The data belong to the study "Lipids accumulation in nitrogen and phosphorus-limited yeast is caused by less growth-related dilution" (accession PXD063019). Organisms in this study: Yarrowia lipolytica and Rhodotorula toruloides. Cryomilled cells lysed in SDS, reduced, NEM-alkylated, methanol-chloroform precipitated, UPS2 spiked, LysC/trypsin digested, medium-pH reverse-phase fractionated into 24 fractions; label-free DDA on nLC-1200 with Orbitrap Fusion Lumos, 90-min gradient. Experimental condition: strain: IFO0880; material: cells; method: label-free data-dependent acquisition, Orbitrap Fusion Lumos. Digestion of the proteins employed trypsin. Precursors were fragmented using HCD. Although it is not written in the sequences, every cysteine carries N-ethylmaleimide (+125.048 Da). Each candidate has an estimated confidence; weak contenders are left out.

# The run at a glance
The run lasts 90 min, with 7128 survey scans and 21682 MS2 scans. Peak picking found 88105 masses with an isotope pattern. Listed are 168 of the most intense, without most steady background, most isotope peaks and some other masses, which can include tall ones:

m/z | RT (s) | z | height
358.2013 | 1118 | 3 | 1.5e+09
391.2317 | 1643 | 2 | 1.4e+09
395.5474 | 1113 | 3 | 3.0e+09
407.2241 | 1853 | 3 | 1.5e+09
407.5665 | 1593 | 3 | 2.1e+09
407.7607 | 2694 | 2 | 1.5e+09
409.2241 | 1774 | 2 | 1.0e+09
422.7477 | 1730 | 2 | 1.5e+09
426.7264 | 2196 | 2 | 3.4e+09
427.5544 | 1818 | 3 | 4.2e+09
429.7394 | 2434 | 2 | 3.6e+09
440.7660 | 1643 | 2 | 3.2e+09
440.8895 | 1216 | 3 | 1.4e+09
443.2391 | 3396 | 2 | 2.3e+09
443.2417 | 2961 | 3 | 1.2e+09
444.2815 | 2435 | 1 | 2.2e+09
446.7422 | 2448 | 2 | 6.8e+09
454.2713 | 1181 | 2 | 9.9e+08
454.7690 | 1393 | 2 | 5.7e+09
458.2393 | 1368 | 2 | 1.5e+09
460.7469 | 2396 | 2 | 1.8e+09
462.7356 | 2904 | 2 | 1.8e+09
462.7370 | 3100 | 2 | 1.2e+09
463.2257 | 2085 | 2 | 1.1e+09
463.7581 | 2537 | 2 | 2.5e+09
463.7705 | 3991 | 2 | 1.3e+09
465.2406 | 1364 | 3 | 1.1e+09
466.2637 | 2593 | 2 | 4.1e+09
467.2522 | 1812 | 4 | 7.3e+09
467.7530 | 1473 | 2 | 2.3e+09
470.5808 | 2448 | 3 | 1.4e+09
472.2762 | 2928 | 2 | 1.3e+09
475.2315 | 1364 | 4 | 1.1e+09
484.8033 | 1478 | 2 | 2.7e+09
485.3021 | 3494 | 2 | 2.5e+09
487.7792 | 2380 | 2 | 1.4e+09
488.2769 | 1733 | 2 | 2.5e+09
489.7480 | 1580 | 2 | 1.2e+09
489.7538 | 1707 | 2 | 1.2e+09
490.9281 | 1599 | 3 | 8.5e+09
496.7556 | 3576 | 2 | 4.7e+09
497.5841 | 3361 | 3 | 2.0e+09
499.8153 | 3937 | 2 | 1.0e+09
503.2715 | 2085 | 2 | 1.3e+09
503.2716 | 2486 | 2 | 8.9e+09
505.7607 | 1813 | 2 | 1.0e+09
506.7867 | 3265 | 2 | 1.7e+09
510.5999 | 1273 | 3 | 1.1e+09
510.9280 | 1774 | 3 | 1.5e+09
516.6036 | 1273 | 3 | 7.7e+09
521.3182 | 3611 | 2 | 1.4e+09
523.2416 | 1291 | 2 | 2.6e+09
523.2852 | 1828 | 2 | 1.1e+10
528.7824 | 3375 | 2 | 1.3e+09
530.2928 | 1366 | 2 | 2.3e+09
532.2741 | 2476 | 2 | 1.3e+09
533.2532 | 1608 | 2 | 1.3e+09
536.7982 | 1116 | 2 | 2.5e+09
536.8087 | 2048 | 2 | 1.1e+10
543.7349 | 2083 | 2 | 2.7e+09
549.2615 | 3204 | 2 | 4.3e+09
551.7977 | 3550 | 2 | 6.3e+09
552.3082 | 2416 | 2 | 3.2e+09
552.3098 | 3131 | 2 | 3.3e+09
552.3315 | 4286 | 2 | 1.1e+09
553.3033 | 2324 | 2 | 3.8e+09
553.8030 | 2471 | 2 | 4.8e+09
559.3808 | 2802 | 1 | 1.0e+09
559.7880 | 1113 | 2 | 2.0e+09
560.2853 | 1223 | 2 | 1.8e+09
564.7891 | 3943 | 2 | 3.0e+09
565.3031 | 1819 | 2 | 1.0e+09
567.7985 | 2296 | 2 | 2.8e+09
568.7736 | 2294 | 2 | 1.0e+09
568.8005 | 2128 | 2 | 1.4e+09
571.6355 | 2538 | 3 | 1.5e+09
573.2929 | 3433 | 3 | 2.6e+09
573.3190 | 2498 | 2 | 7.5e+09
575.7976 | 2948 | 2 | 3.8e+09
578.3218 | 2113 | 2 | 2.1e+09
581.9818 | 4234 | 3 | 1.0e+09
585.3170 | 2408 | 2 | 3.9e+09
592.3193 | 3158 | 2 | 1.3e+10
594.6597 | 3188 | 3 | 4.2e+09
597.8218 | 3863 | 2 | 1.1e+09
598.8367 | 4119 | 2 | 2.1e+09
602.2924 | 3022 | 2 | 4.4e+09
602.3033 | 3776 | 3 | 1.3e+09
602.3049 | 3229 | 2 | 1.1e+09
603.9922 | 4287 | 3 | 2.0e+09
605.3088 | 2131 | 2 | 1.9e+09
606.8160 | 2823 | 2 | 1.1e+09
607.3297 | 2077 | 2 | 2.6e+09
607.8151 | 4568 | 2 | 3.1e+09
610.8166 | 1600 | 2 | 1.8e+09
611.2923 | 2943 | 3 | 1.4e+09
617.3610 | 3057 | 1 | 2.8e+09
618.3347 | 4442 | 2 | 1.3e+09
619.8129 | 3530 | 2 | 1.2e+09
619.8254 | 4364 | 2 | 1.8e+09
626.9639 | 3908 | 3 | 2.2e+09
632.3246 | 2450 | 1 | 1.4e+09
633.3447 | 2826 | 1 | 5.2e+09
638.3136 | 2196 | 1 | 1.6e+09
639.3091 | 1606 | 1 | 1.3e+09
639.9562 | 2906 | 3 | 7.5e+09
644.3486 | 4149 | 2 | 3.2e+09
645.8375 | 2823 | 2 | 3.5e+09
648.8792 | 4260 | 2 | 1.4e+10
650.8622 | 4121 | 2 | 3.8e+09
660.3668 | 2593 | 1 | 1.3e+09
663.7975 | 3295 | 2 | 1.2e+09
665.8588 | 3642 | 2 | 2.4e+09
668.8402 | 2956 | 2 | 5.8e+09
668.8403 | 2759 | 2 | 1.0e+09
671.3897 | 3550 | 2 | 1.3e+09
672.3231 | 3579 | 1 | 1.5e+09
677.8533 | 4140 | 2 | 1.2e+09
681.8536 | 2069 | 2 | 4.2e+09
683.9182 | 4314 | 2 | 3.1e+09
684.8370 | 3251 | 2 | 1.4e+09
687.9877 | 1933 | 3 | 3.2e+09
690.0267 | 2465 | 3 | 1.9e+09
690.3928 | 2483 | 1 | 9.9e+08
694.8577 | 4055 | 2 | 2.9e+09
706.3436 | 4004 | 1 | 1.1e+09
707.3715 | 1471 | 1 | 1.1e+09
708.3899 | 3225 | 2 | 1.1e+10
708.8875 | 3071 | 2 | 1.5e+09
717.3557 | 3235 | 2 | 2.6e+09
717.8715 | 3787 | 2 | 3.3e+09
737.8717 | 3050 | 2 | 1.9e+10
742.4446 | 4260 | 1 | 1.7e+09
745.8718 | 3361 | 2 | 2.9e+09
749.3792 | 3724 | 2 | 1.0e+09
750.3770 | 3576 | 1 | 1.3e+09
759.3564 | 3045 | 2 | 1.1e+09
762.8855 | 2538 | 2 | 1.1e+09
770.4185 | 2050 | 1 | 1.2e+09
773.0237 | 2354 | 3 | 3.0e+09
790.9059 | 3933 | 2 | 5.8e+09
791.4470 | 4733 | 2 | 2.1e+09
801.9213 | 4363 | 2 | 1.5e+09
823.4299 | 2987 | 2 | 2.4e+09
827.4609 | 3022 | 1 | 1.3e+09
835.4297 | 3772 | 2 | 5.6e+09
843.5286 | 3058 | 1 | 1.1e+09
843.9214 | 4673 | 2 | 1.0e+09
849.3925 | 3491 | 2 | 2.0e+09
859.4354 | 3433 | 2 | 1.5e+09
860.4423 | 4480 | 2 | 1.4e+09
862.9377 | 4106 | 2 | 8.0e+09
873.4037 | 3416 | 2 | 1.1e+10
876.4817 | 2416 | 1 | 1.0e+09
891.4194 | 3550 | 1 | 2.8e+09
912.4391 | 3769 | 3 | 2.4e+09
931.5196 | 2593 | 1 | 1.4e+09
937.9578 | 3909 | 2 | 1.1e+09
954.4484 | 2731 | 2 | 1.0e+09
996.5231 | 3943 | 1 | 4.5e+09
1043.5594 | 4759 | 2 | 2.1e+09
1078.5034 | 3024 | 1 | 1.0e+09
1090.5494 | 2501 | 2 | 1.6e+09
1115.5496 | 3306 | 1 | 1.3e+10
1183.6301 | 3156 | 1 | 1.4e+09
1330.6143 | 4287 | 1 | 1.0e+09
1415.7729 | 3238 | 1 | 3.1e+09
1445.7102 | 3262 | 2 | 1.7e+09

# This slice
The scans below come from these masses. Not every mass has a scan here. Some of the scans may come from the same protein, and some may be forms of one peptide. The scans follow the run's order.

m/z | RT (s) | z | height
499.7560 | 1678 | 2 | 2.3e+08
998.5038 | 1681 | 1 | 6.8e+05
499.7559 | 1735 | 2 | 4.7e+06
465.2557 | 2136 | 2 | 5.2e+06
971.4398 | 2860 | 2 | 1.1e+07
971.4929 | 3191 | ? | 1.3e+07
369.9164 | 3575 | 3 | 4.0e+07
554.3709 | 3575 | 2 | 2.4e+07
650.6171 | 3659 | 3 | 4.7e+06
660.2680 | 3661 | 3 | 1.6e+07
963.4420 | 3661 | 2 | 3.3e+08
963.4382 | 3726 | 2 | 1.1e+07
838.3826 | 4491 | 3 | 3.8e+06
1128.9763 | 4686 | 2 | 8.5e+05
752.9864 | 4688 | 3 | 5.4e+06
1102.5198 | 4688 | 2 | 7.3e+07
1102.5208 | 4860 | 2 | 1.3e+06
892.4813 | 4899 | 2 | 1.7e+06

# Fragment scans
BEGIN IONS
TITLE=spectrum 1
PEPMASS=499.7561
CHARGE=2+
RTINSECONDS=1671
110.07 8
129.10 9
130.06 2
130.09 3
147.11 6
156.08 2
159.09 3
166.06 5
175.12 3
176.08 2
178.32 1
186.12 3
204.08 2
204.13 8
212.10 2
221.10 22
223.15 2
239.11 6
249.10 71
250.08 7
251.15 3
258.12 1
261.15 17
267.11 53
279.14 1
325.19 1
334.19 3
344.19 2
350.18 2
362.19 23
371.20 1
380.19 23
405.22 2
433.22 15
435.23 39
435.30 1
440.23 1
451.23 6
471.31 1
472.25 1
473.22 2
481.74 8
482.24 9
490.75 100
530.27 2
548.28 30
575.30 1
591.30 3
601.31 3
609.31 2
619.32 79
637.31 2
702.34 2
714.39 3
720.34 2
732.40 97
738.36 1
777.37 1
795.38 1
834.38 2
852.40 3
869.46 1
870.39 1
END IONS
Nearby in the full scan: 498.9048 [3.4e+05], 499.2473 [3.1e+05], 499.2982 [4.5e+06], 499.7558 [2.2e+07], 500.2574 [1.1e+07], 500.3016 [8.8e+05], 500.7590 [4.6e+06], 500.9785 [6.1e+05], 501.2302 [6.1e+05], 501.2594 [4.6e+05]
Peak assignments: y1+ (147.11), y2+ (204.13), y3+ (261.15), y5+ (548.28), y6+ (619.32), y7+ (732.40), y8+ (869.46), y8++ (435.23), b2+ (267.11), b3+ (380.19), b4+ (451.23), b5+ (637.31), b6+ (738.36), b7+ (795.38), b8+ (852.40), y1-H2O+ (129.10), y1-NH3+ (130.09), y2-H2O+ (186.12), y4-H2O+ (344.19), y5-H2O+ (530.27), y6-H2O+ (601.31), y7-H2O+ (714.39), b2-H2O+ (249.10), b4-H2O+ (433.22), b6-H2O+ (720.34), b7-H2O+ (777.37), b8-H2O+ (834.38), a2+ (239.11), a5+ (609.31), precursor-H2O++ (490.75), internal HL-CO (223.15), internal HL (251.15), internal AW (258.12), internal LAW (371.20), internal LAWT (472.25), immonium H (110.07), immonium W (159.09)
Possible identities:
1. EHLAWTGGK, 0.99
Protein: glutamine--tRNA ligase (FGENESH: predicted gene_3.558, A0A0K3CGC5)

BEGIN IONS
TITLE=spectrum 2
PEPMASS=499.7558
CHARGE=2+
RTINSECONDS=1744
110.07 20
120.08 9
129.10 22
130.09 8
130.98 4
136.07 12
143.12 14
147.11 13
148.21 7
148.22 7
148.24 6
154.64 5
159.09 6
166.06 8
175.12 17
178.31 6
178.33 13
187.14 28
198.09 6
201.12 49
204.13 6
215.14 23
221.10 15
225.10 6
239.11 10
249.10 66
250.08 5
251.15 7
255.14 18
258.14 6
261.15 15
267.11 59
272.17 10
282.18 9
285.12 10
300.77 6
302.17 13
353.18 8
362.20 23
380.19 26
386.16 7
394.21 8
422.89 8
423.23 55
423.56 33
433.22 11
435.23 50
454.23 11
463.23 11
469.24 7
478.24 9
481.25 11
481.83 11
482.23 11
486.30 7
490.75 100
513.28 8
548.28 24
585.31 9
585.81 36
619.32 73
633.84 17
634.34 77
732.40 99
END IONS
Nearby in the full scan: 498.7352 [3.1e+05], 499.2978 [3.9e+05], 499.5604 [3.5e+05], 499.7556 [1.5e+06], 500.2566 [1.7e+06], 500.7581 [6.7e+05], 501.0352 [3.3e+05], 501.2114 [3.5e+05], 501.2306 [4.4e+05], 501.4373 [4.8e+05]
Same precursor as scan 1. The peaks in common include scan 1's b3+, y1+, y2+, y3+, y5+, y6+, y7+ and y8++.
Peak assignments: y1+ (147.11), y2+ (204.13), y3+ (261.15), y5+ (548.28), y6+ (619.32), y7+ (732.40), y8++ (435.23), b2+ (267.11), b3+ (380.19), y1-H2O+ (129.10), y1-NH3+ (130.09), b2-H2O+ (249.10), b4-H2O+ (433.22), a2+ (239.11), precursor-H2O++ (490.75), immonium H (110.07), immonium W (159.09)
Possible identities:
1. EHLAWTGGK, 0.99
Protein: glutamine--tRNA ligase (FGENESH: predicted gene_3.558, A0A0K3CGC5)

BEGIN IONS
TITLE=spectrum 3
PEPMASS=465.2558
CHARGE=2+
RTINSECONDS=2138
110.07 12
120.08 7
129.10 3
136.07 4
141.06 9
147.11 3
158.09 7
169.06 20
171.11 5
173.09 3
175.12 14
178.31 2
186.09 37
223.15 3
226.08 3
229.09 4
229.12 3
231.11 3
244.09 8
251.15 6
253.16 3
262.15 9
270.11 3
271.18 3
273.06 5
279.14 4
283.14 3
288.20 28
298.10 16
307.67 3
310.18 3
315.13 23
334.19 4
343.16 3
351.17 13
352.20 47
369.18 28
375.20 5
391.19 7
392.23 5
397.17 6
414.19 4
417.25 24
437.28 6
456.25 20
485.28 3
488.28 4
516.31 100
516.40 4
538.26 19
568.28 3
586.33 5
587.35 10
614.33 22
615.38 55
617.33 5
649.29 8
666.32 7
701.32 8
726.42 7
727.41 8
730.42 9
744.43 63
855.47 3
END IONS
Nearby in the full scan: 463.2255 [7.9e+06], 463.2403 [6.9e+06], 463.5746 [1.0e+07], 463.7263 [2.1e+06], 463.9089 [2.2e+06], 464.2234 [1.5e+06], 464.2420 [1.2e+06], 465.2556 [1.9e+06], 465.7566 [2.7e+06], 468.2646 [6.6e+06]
Peak assignments: y1+ (175.12), y2+ (288.20), y3+ (417.25), y4+ (516.31), y5+ (615.38), y6+ (744.43), b2+ (186.09), b3+ (315.13), b4+ (414.19), y2-NH3+ (271.18), y6-H2O+ (726.42), y6-NH3+ (727.41), b2-NH3+ (169.06), b3-NH3+ (298.10), b4-NH3+ (397.17), a2+ (158.09), precursor-H2O++ (456.25), internal NE-H2O (226.08), internal EV (229.12), internal NE (244.09), internal NEV (343.16)
Possible identities:
1. ANEVVELR, 0.99
Protein: glutamine--tRNA ligase (FGENESH: predicted gene_3.558, A0A0K3CGC5)

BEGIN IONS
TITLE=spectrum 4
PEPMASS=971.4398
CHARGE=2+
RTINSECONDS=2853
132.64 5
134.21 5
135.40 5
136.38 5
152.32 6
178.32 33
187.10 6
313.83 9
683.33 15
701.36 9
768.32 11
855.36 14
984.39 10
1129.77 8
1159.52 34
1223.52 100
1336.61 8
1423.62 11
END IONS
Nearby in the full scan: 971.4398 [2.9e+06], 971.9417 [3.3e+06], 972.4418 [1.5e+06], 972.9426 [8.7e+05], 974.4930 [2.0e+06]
Peak assignments: y6+ (768.32), y7+ (855.36), y8+ (984.39), y11+ (1223.52), y12+ (1336.61), y11-CH4SO+ (1159.52)
Possible identities:
1. ASTSTASLPAAESPDDM(+15.99)FK, 0.90
Protein: glutamine--tRNA ligase (FGENESH: predicted gene_3.558, A0A0K3CGC5)

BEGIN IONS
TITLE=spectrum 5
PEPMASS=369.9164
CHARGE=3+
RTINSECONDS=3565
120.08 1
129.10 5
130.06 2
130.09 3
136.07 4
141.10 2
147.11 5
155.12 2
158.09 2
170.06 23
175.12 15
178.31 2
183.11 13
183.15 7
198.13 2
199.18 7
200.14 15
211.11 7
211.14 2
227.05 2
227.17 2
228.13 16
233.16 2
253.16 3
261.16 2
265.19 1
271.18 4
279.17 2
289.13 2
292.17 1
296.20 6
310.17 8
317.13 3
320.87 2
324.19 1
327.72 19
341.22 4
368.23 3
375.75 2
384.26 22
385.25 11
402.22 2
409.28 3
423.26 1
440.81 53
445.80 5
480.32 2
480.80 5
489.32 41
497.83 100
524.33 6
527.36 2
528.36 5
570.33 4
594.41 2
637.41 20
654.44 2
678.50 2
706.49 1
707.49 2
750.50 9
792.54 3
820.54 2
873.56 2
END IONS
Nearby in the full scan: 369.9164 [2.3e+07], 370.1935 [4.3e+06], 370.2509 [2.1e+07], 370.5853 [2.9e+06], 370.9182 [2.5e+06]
Peak assignments: y1+ (175.12), y3+ (385.25), y4++ (271.18), y5+ (654.44), y5++ (327.72), y6++ (384.26), y7++ (440.81), y8++ (497.83), b2+ (228.13), b3+ (341.22), b7+ (820.54), y1-NH3+ (158.09), y3-NH3+ (368.23), y4-NH3+ (524.33), y5-NH3+ (637.41), y6-NH3+ (750.50), y6-NH3++ (375.75), y8-NH3++ (489.32), b2-NH3+ (211.11), b3-NH3+ (324.19), a2+ (200.14), a7+ (792.54), internal PI-CO (183.15), internal LI-CO (199.18), internal PI (211.14), internal LI (227.17)
Possible identities:
1. LNLILRPIR, 0.99
Protein: glutamine--tRNA ligase (FGENESH: predicted gene_3.558, A0A0K3CGC5)

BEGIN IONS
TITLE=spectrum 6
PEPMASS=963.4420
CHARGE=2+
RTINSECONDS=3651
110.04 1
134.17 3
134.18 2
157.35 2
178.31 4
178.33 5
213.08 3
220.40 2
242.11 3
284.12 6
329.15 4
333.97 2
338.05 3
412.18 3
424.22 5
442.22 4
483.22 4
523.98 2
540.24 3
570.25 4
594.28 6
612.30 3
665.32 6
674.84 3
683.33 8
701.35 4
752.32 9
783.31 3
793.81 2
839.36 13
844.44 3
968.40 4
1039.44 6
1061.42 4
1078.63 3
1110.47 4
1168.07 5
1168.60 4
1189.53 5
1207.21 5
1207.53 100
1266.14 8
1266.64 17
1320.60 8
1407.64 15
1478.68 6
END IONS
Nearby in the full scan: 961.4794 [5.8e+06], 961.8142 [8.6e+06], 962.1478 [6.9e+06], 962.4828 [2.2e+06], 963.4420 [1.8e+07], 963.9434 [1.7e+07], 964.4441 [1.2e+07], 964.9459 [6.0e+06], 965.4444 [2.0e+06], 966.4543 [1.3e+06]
Relative to scan 4, this peptide measures about 16.00 Da lighter. Moved by the same mass: scan 4's y6+ to 752.32, y7+ to 839.36, y8+ to 968.40, y11+ to 1207.53, y12+ to 1320.60.
Peak assignments: y4+ (540.24), y6+ (752.32), y7+ (839.36), y8+ (968.40), y9+ (1039.44), y10+ (1110.47), y11+ (1207.53), y12+ (1320.60), y13+ (1407.64), y14+ (1478.68), b3-H2O+ (242.11), b4-H2O+ (329.15), b8-H2O+ (701.35)
Possible identities:
1. ASTSTASLPAAESPDDMFK, 0.99
Protein: glutamine--tRNA ligase (FGENESH: predicted gene_3.558, A0A0K3CGC5)

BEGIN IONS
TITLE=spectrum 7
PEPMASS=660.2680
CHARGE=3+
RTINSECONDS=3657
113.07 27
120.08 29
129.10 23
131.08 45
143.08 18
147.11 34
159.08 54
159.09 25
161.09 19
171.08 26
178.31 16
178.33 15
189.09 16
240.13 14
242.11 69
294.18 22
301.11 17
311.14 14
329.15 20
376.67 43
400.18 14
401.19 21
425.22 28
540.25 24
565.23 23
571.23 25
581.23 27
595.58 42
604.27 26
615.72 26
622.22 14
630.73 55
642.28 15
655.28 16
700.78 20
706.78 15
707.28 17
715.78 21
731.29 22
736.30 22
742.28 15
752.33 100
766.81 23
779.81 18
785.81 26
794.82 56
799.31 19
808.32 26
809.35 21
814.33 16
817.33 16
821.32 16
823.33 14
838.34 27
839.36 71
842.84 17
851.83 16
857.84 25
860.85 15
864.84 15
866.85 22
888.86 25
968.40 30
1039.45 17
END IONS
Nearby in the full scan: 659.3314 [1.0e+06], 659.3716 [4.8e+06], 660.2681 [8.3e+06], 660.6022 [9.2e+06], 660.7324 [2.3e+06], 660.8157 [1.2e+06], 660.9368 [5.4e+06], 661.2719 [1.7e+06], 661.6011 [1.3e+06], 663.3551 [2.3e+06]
Peak assignments: no ion series assigned
Possible identities: no reliable match

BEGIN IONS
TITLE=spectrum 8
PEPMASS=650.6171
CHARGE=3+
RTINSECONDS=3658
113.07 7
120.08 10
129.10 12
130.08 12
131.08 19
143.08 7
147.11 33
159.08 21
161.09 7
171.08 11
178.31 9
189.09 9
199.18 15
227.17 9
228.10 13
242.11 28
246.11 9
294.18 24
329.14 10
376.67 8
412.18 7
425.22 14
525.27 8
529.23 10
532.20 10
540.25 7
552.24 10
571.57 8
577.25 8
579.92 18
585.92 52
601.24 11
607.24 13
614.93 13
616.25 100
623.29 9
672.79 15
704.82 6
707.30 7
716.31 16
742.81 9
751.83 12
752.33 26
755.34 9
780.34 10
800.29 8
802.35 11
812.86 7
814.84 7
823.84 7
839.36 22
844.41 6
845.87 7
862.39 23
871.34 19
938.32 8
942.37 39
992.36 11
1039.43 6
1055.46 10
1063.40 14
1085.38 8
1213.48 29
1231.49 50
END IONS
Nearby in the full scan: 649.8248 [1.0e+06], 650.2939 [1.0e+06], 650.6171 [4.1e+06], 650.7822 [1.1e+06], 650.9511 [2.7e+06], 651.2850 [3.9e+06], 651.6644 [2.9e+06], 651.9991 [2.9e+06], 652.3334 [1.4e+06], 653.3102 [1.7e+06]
Against scan 6, this peptide measures about 23.96 Da heavier. Recurring here: that scan's y4+, y6+ and y7+. Moved by the same mass: scan 6's y8+ to 992.36, y9+ to 1063.40, y11+ to 1231.49.
Peak assignments: y1+ (147.11), y2+ (294.18), y3+ (425.22), y4+ (540.25), y6+ (752.33), y6++ (376.67), y7+ (839.36), y8+ (992.36), y9+ (1063.40), y9++ (532.20), y11+ (1231.49), y11++ (616.25), y12++ (672.79), y13++ (716.31), y14++ (751.83), y15++ (802.35), y16++ (845.87), b2+ (159.08), y1-H2O+ (129.10), y1-NH3+ (130.08), y11-H2O+ (1213.48), y11-H2O++ (607.24), y13-H2O++ (707.30), y14-H2O++ (742.81), b3-H2O+ (242.11), b4-H2O+ (329.14), a2+ (131.08), internal AA (143.08), internal ST-CO (161.09), internal ST-H2O (171.08), internal ST (189.09), immonium F (120.08)
Possible identities:
1. ASTSTASLPAAESPDDMFK + an aluminium ion in place of three protons (+23.958 Da) (site open), 0.90
Protein: glutamine--tRNA ligase (FGENESH: predicted gene_3.558, A0A0K3CGC5)

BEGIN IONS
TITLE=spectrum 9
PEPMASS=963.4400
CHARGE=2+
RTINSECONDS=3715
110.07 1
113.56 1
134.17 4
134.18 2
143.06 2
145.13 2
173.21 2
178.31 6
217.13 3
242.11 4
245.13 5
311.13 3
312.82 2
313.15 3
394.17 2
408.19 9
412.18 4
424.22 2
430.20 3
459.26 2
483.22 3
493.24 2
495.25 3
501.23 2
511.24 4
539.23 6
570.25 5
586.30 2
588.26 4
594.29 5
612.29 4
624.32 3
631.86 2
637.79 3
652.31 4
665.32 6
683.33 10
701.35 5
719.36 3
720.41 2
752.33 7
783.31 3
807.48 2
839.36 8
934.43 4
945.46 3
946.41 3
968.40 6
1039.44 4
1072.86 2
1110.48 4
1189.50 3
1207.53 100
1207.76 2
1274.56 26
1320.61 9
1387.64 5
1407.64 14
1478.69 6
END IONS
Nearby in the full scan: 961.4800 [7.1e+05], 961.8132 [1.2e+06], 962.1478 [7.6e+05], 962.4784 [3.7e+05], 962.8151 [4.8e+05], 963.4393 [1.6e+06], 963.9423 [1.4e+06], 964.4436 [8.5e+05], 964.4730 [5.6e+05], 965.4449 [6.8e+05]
The same precursor as scan 6. The peaks in common include that scan's y7+, y8+, y9+, y10+, y11+, y12+, y13+ and y14+.
Peak assignments: y6+ (752.33), y7+ (839.36), y8+ (968.40), y9+ (1039.44), y10+ (1110.48), y11+ (1207.53), y12+ (1320.61), y13+ (1407.64), y14+ (1478.69), b8+ (719.36), y3-NH3+ (408.19), b3-H2O+ (242.11), b5-H2O+ (430.20), b6-H2O+ (501.23), b7-H2O+ (588.26), b8-H2O+ (701.35)
Possible identities:
1. ASTSTASLPAAESPDDMFK, 0.99
Protein: glutamine--tRNA ligase (FGENESH: predicted gene_3.558, A0A0K3CGC5)

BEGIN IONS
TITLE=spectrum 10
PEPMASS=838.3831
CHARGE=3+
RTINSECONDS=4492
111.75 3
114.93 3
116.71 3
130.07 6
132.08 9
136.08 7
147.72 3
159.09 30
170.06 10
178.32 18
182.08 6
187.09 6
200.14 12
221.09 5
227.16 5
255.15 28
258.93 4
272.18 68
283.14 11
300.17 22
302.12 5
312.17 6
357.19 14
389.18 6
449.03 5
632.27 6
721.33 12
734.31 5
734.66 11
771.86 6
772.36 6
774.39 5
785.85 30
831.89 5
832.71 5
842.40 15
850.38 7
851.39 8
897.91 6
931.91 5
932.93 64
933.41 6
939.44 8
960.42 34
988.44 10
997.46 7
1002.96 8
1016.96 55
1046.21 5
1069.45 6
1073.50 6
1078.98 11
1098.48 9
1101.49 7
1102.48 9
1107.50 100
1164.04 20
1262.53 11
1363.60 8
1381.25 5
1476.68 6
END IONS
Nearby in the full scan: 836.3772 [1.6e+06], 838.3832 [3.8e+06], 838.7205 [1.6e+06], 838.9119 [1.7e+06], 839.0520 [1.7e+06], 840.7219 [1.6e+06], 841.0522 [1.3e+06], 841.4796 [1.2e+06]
Peak assignments: y1+ (182.08), y10+ (1262.53), y11+ (1363.60), y12+ (1476.68), y15++ (932.93), y16++ (997.46), y17++ (1078.98), y18++ (1107.50), y19++ (1164.04), b2+ (300.17), b3+ (357.19), y7-H2O+ (933.41), y16-H2O++ (988.44), y18-H2O++ (1098.48), b18-NH3++ (1101.49), a2+ (272.18), precursor-NH3+++ (832.71), internal GY (221.09), internal PYQ (389.18), immonium Y (136.08), immonium W (159.09)
Possible identities:
1. WLGYEPYQITHSSDHFQELY, 0.90
Protein: glutamine--tRNA ligase (FGENESH: predicted gene_3.558, A0A0K3CGC5)

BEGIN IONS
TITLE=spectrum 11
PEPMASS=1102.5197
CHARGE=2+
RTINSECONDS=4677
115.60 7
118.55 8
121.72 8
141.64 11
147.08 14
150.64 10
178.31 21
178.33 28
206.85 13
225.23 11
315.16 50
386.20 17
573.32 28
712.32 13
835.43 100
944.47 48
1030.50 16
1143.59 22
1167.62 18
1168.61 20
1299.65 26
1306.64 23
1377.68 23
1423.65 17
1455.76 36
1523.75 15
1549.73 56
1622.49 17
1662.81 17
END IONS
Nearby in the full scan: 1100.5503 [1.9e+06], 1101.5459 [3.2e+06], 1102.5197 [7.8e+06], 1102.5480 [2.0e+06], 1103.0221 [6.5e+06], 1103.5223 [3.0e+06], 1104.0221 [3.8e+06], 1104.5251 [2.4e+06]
Peak assignments: y5+ (573.32), y9+ (1030.50), y10+ (1143.59), y11+ (1306.64), y12+ (1377.68), y14+ (1549.73), y15+ (1662.81), y18++ (944.47), b8+ (712.32)
Possible identities:
1. SDNPGALGDAYLDDLNPESLK, 0.90
Protein: glutamine--tRNA ligase (FGENESH: predicted gene_3.558, A0A0K3CGC5)

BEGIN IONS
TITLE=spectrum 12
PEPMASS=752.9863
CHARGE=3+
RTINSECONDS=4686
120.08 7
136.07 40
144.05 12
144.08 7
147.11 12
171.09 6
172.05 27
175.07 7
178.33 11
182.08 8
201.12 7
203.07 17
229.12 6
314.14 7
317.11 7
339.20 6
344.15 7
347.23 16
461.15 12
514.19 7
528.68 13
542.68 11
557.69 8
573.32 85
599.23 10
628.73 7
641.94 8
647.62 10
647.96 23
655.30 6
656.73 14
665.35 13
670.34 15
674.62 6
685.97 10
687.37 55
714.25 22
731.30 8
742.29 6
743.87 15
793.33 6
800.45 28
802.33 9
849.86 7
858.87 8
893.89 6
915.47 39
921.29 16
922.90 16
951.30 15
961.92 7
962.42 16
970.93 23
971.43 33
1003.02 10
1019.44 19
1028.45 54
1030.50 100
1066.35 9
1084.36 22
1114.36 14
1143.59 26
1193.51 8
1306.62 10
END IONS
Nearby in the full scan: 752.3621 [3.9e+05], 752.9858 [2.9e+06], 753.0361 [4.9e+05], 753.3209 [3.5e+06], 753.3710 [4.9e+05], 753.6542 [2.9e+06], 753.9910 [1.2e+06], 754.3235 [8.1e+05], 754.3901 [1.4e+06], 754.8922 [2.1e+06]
Relative to scan 11, the neutral mass is about 52.91 Da heavier. Recurring here: scan 11's y5+, y9+ and y10+. Shifted by that mass, divided by the ion's charge: that scan's y18++ to 970.93.
Peak assignments: y1+ (147.11), y3+ (347.23), y5+ (573.32), y6+ (687.37), y7+ (800.45), y8+ (915.47), y9+ (1030.50), y10+ (1143.59), y16++ (893.89), y18++ (970.93), y18+++ (647.62), b2+ (203.07), b3+ (317.11), b7+ (655.30), b10+ (951.30), b11+ (1114.36), y6-NH3+ (670.34), y15-NH3++ (849.86), y18-H2O++ (961.92), a2+ (175.07), internal SL (201.12), internal LD (229.12), internal PES (314.14), internal PGAL (339.20), internal LDD (344.15), immonium Y (136.07), y18+++ 13C (647.96), y18-H2O++ 13C (962.42), y18++ 13C (971.43)
Possible identities:
1. SDNPGALGDAYLDDLNPESLK and an iron(III) ion in place of three protons (+52.911 Da), position not fixed by the fragments, 0.90
Protein: glutamine--tRNA ligase (FGENESH: predicted gene_3.558, A0A0K3CGC5)

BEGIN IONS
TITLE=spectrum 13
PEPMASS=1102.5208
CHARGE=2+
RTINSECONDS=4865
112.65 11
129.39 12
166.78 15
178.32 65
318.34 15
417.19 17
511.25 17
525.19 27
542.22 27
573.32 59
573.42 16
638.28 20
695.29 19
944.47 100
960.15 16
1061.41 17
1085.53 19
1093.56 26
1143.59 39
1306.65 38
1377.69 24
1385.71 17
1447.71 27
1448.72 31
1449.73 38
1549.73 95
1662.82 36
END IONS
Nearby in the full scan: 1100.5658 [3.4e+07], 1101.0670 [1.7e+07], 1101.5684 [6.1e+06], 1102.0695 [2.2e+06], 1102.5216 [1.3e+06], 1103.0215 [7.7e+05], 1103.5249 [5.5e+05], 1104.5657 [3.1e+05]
The same precursor as scan 11, but 3 min later. Shared peaks include that scan's y5+, y10+, y11+, y12+, y14+, y15+ and y18++.
Peak assignments: y5+ (573.32), y10+ (1143.59), y11+ (1306.65), y12+ (1377.69), y14+ (1549.73), y15+ (1662.82), y18++ (944.47), b6+ (542.22), b6-NH3+ (525.19), b7-NH3+ (638.28), b8-NH3+ (695.29), internal PGALGD (511.25)
Possible identities:
1. SDNPGALGDAYLDDLNPESLK, 0.90
Protein: glutamine--tRNA ligase (FGENESH: predicted gene_3.558, A0A0K3CGC5)

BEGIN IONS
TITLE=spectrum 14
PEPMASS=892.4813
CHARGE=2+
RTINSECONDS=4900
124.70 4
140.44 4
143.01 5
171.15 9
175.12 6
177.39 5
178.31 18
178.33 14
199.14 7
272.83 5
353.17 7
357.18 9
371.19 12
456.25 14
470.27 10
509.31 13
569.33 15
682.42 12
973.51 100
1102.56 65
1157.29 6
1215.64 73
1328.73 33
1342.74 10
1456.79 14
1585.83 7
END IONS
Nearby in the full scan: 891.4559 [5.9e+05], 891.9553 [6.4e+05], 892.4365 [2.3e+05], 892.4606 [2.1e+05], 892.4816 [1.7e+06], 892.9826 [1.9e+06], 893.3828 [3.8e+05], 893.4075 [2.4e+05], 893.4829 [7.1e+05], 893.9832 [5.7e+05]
Peak assignments: y1+ (175.12), y8+ (973.51), y9+ (1102.56), y10+ (1215.64), y11+ (1328.73), y13+ (1456.79), y14+ (1585.83), b2+ (199.14), b5+ (456.25), b6+ (569.33), b7+ (682.42), a2+ (171.15), internal VEGA (357.18), internal EGAL (371.19)
Possible identities:
1. VVEGALIEPAVW(+31.99)DVVR, 0.35
Protein: glutamine--tRNA ligase (FGENESH: predicted gene_3.558, A0A0K3CGC5), if the peptide is right

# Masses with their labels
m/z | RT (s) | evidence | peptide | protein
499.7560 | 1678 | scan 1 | EHLAWTGGK | glutamine--tRNA ligase (A0A0K3CGC5)
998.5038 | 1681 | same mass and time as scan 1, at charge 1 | EHLAWTGGK | glutamine--tRNA ligase (A0A0K3CGC5)
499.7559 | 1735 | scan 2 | EHLAWTGGK | glutamine--tRNA ligase (A0A0K3CGC5)
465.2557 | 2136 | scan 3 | ANEVVELR | glutamine--tRNA ligase (A0A0K3CGC5)
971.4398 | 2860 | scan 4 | ASTSTASLPAAESPDDM(+15.99)FK | glutamine--tRNA ligase (A0A0K3CGC5)
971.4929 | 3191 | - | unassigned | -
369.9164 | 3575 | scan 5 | LNLILRPIR | glutamine--tRNA ligase (A0A0K3CGC5)
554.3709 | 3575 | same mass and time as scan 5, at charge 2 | LNLILRPIR | glutamine--tRNA ligase (A0A0K3CGC5)
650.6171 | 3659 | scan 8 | ASTSTASLPAAESPDDMFK with an aluminium ion in place of three protons (+23.958 Da); the site is not settled | glutamine--tRNA ligase (A0A0K3CGC5)
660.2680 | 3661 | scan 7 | unassigned | -
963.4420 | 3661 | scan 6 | ASTSTASLPAAESPDDMFK | glutamine--tRNA ligase (A0A0K3CGC5)
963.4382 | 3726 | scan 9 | ASTSTASLPAAESPDDMFK | glutamine--tRNA ligase (A0A0K3CGC5)
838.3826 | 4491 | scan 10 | WLGYEPYQITHSSDHFQELY | glutamine--tRNA ligase (A0A0K3CGC5)
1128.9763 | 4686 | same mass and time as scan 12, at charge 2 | SDNPGALGDAYLDDLNPESLK with an iron(III) ion in place of three protons (+52.911 Da); the site is not settled | glutamine--tRNA ligase (A0A0K3CGC5)
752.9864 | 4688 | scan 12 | SDNPGALGDAYLDDLNPESLK and an iron(III) ion in place of three protons (+52.911 Da), position not fixed by the fragments | glutamine--tRNA ligase (A0A0K3CGC5)
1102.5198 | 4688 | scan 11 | SDNPGALGDAYLDDLNPESLK | glutamine--tRNA ligase (A0A0K3CGC5)
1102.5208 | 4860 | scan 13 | SDNPGALGDAYLDDLNPESLK | glutamine--tRNA ligase (A0A0K3CGC5)
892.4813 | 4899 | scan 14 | VVEGALIEPAVW(+31.99)DVVR (only a guess) | glutamine--tRNA ligase (A0A0K3CGC5), if the peptide is right

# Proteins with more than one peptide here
- Scans 1, 2, 3, 4, 5, 6, 8, 9, 10, 11, 12 and 13: 6 peptides of glutamine--tRNA ligase (FGENESH: predicted gene_3.558, A0A0K3CGC5). These scans cover residues 207-225, 248-256, 317-336, 571-579, 710-730 and 752-759 of its 825 residues. Scan 14 may belong here too.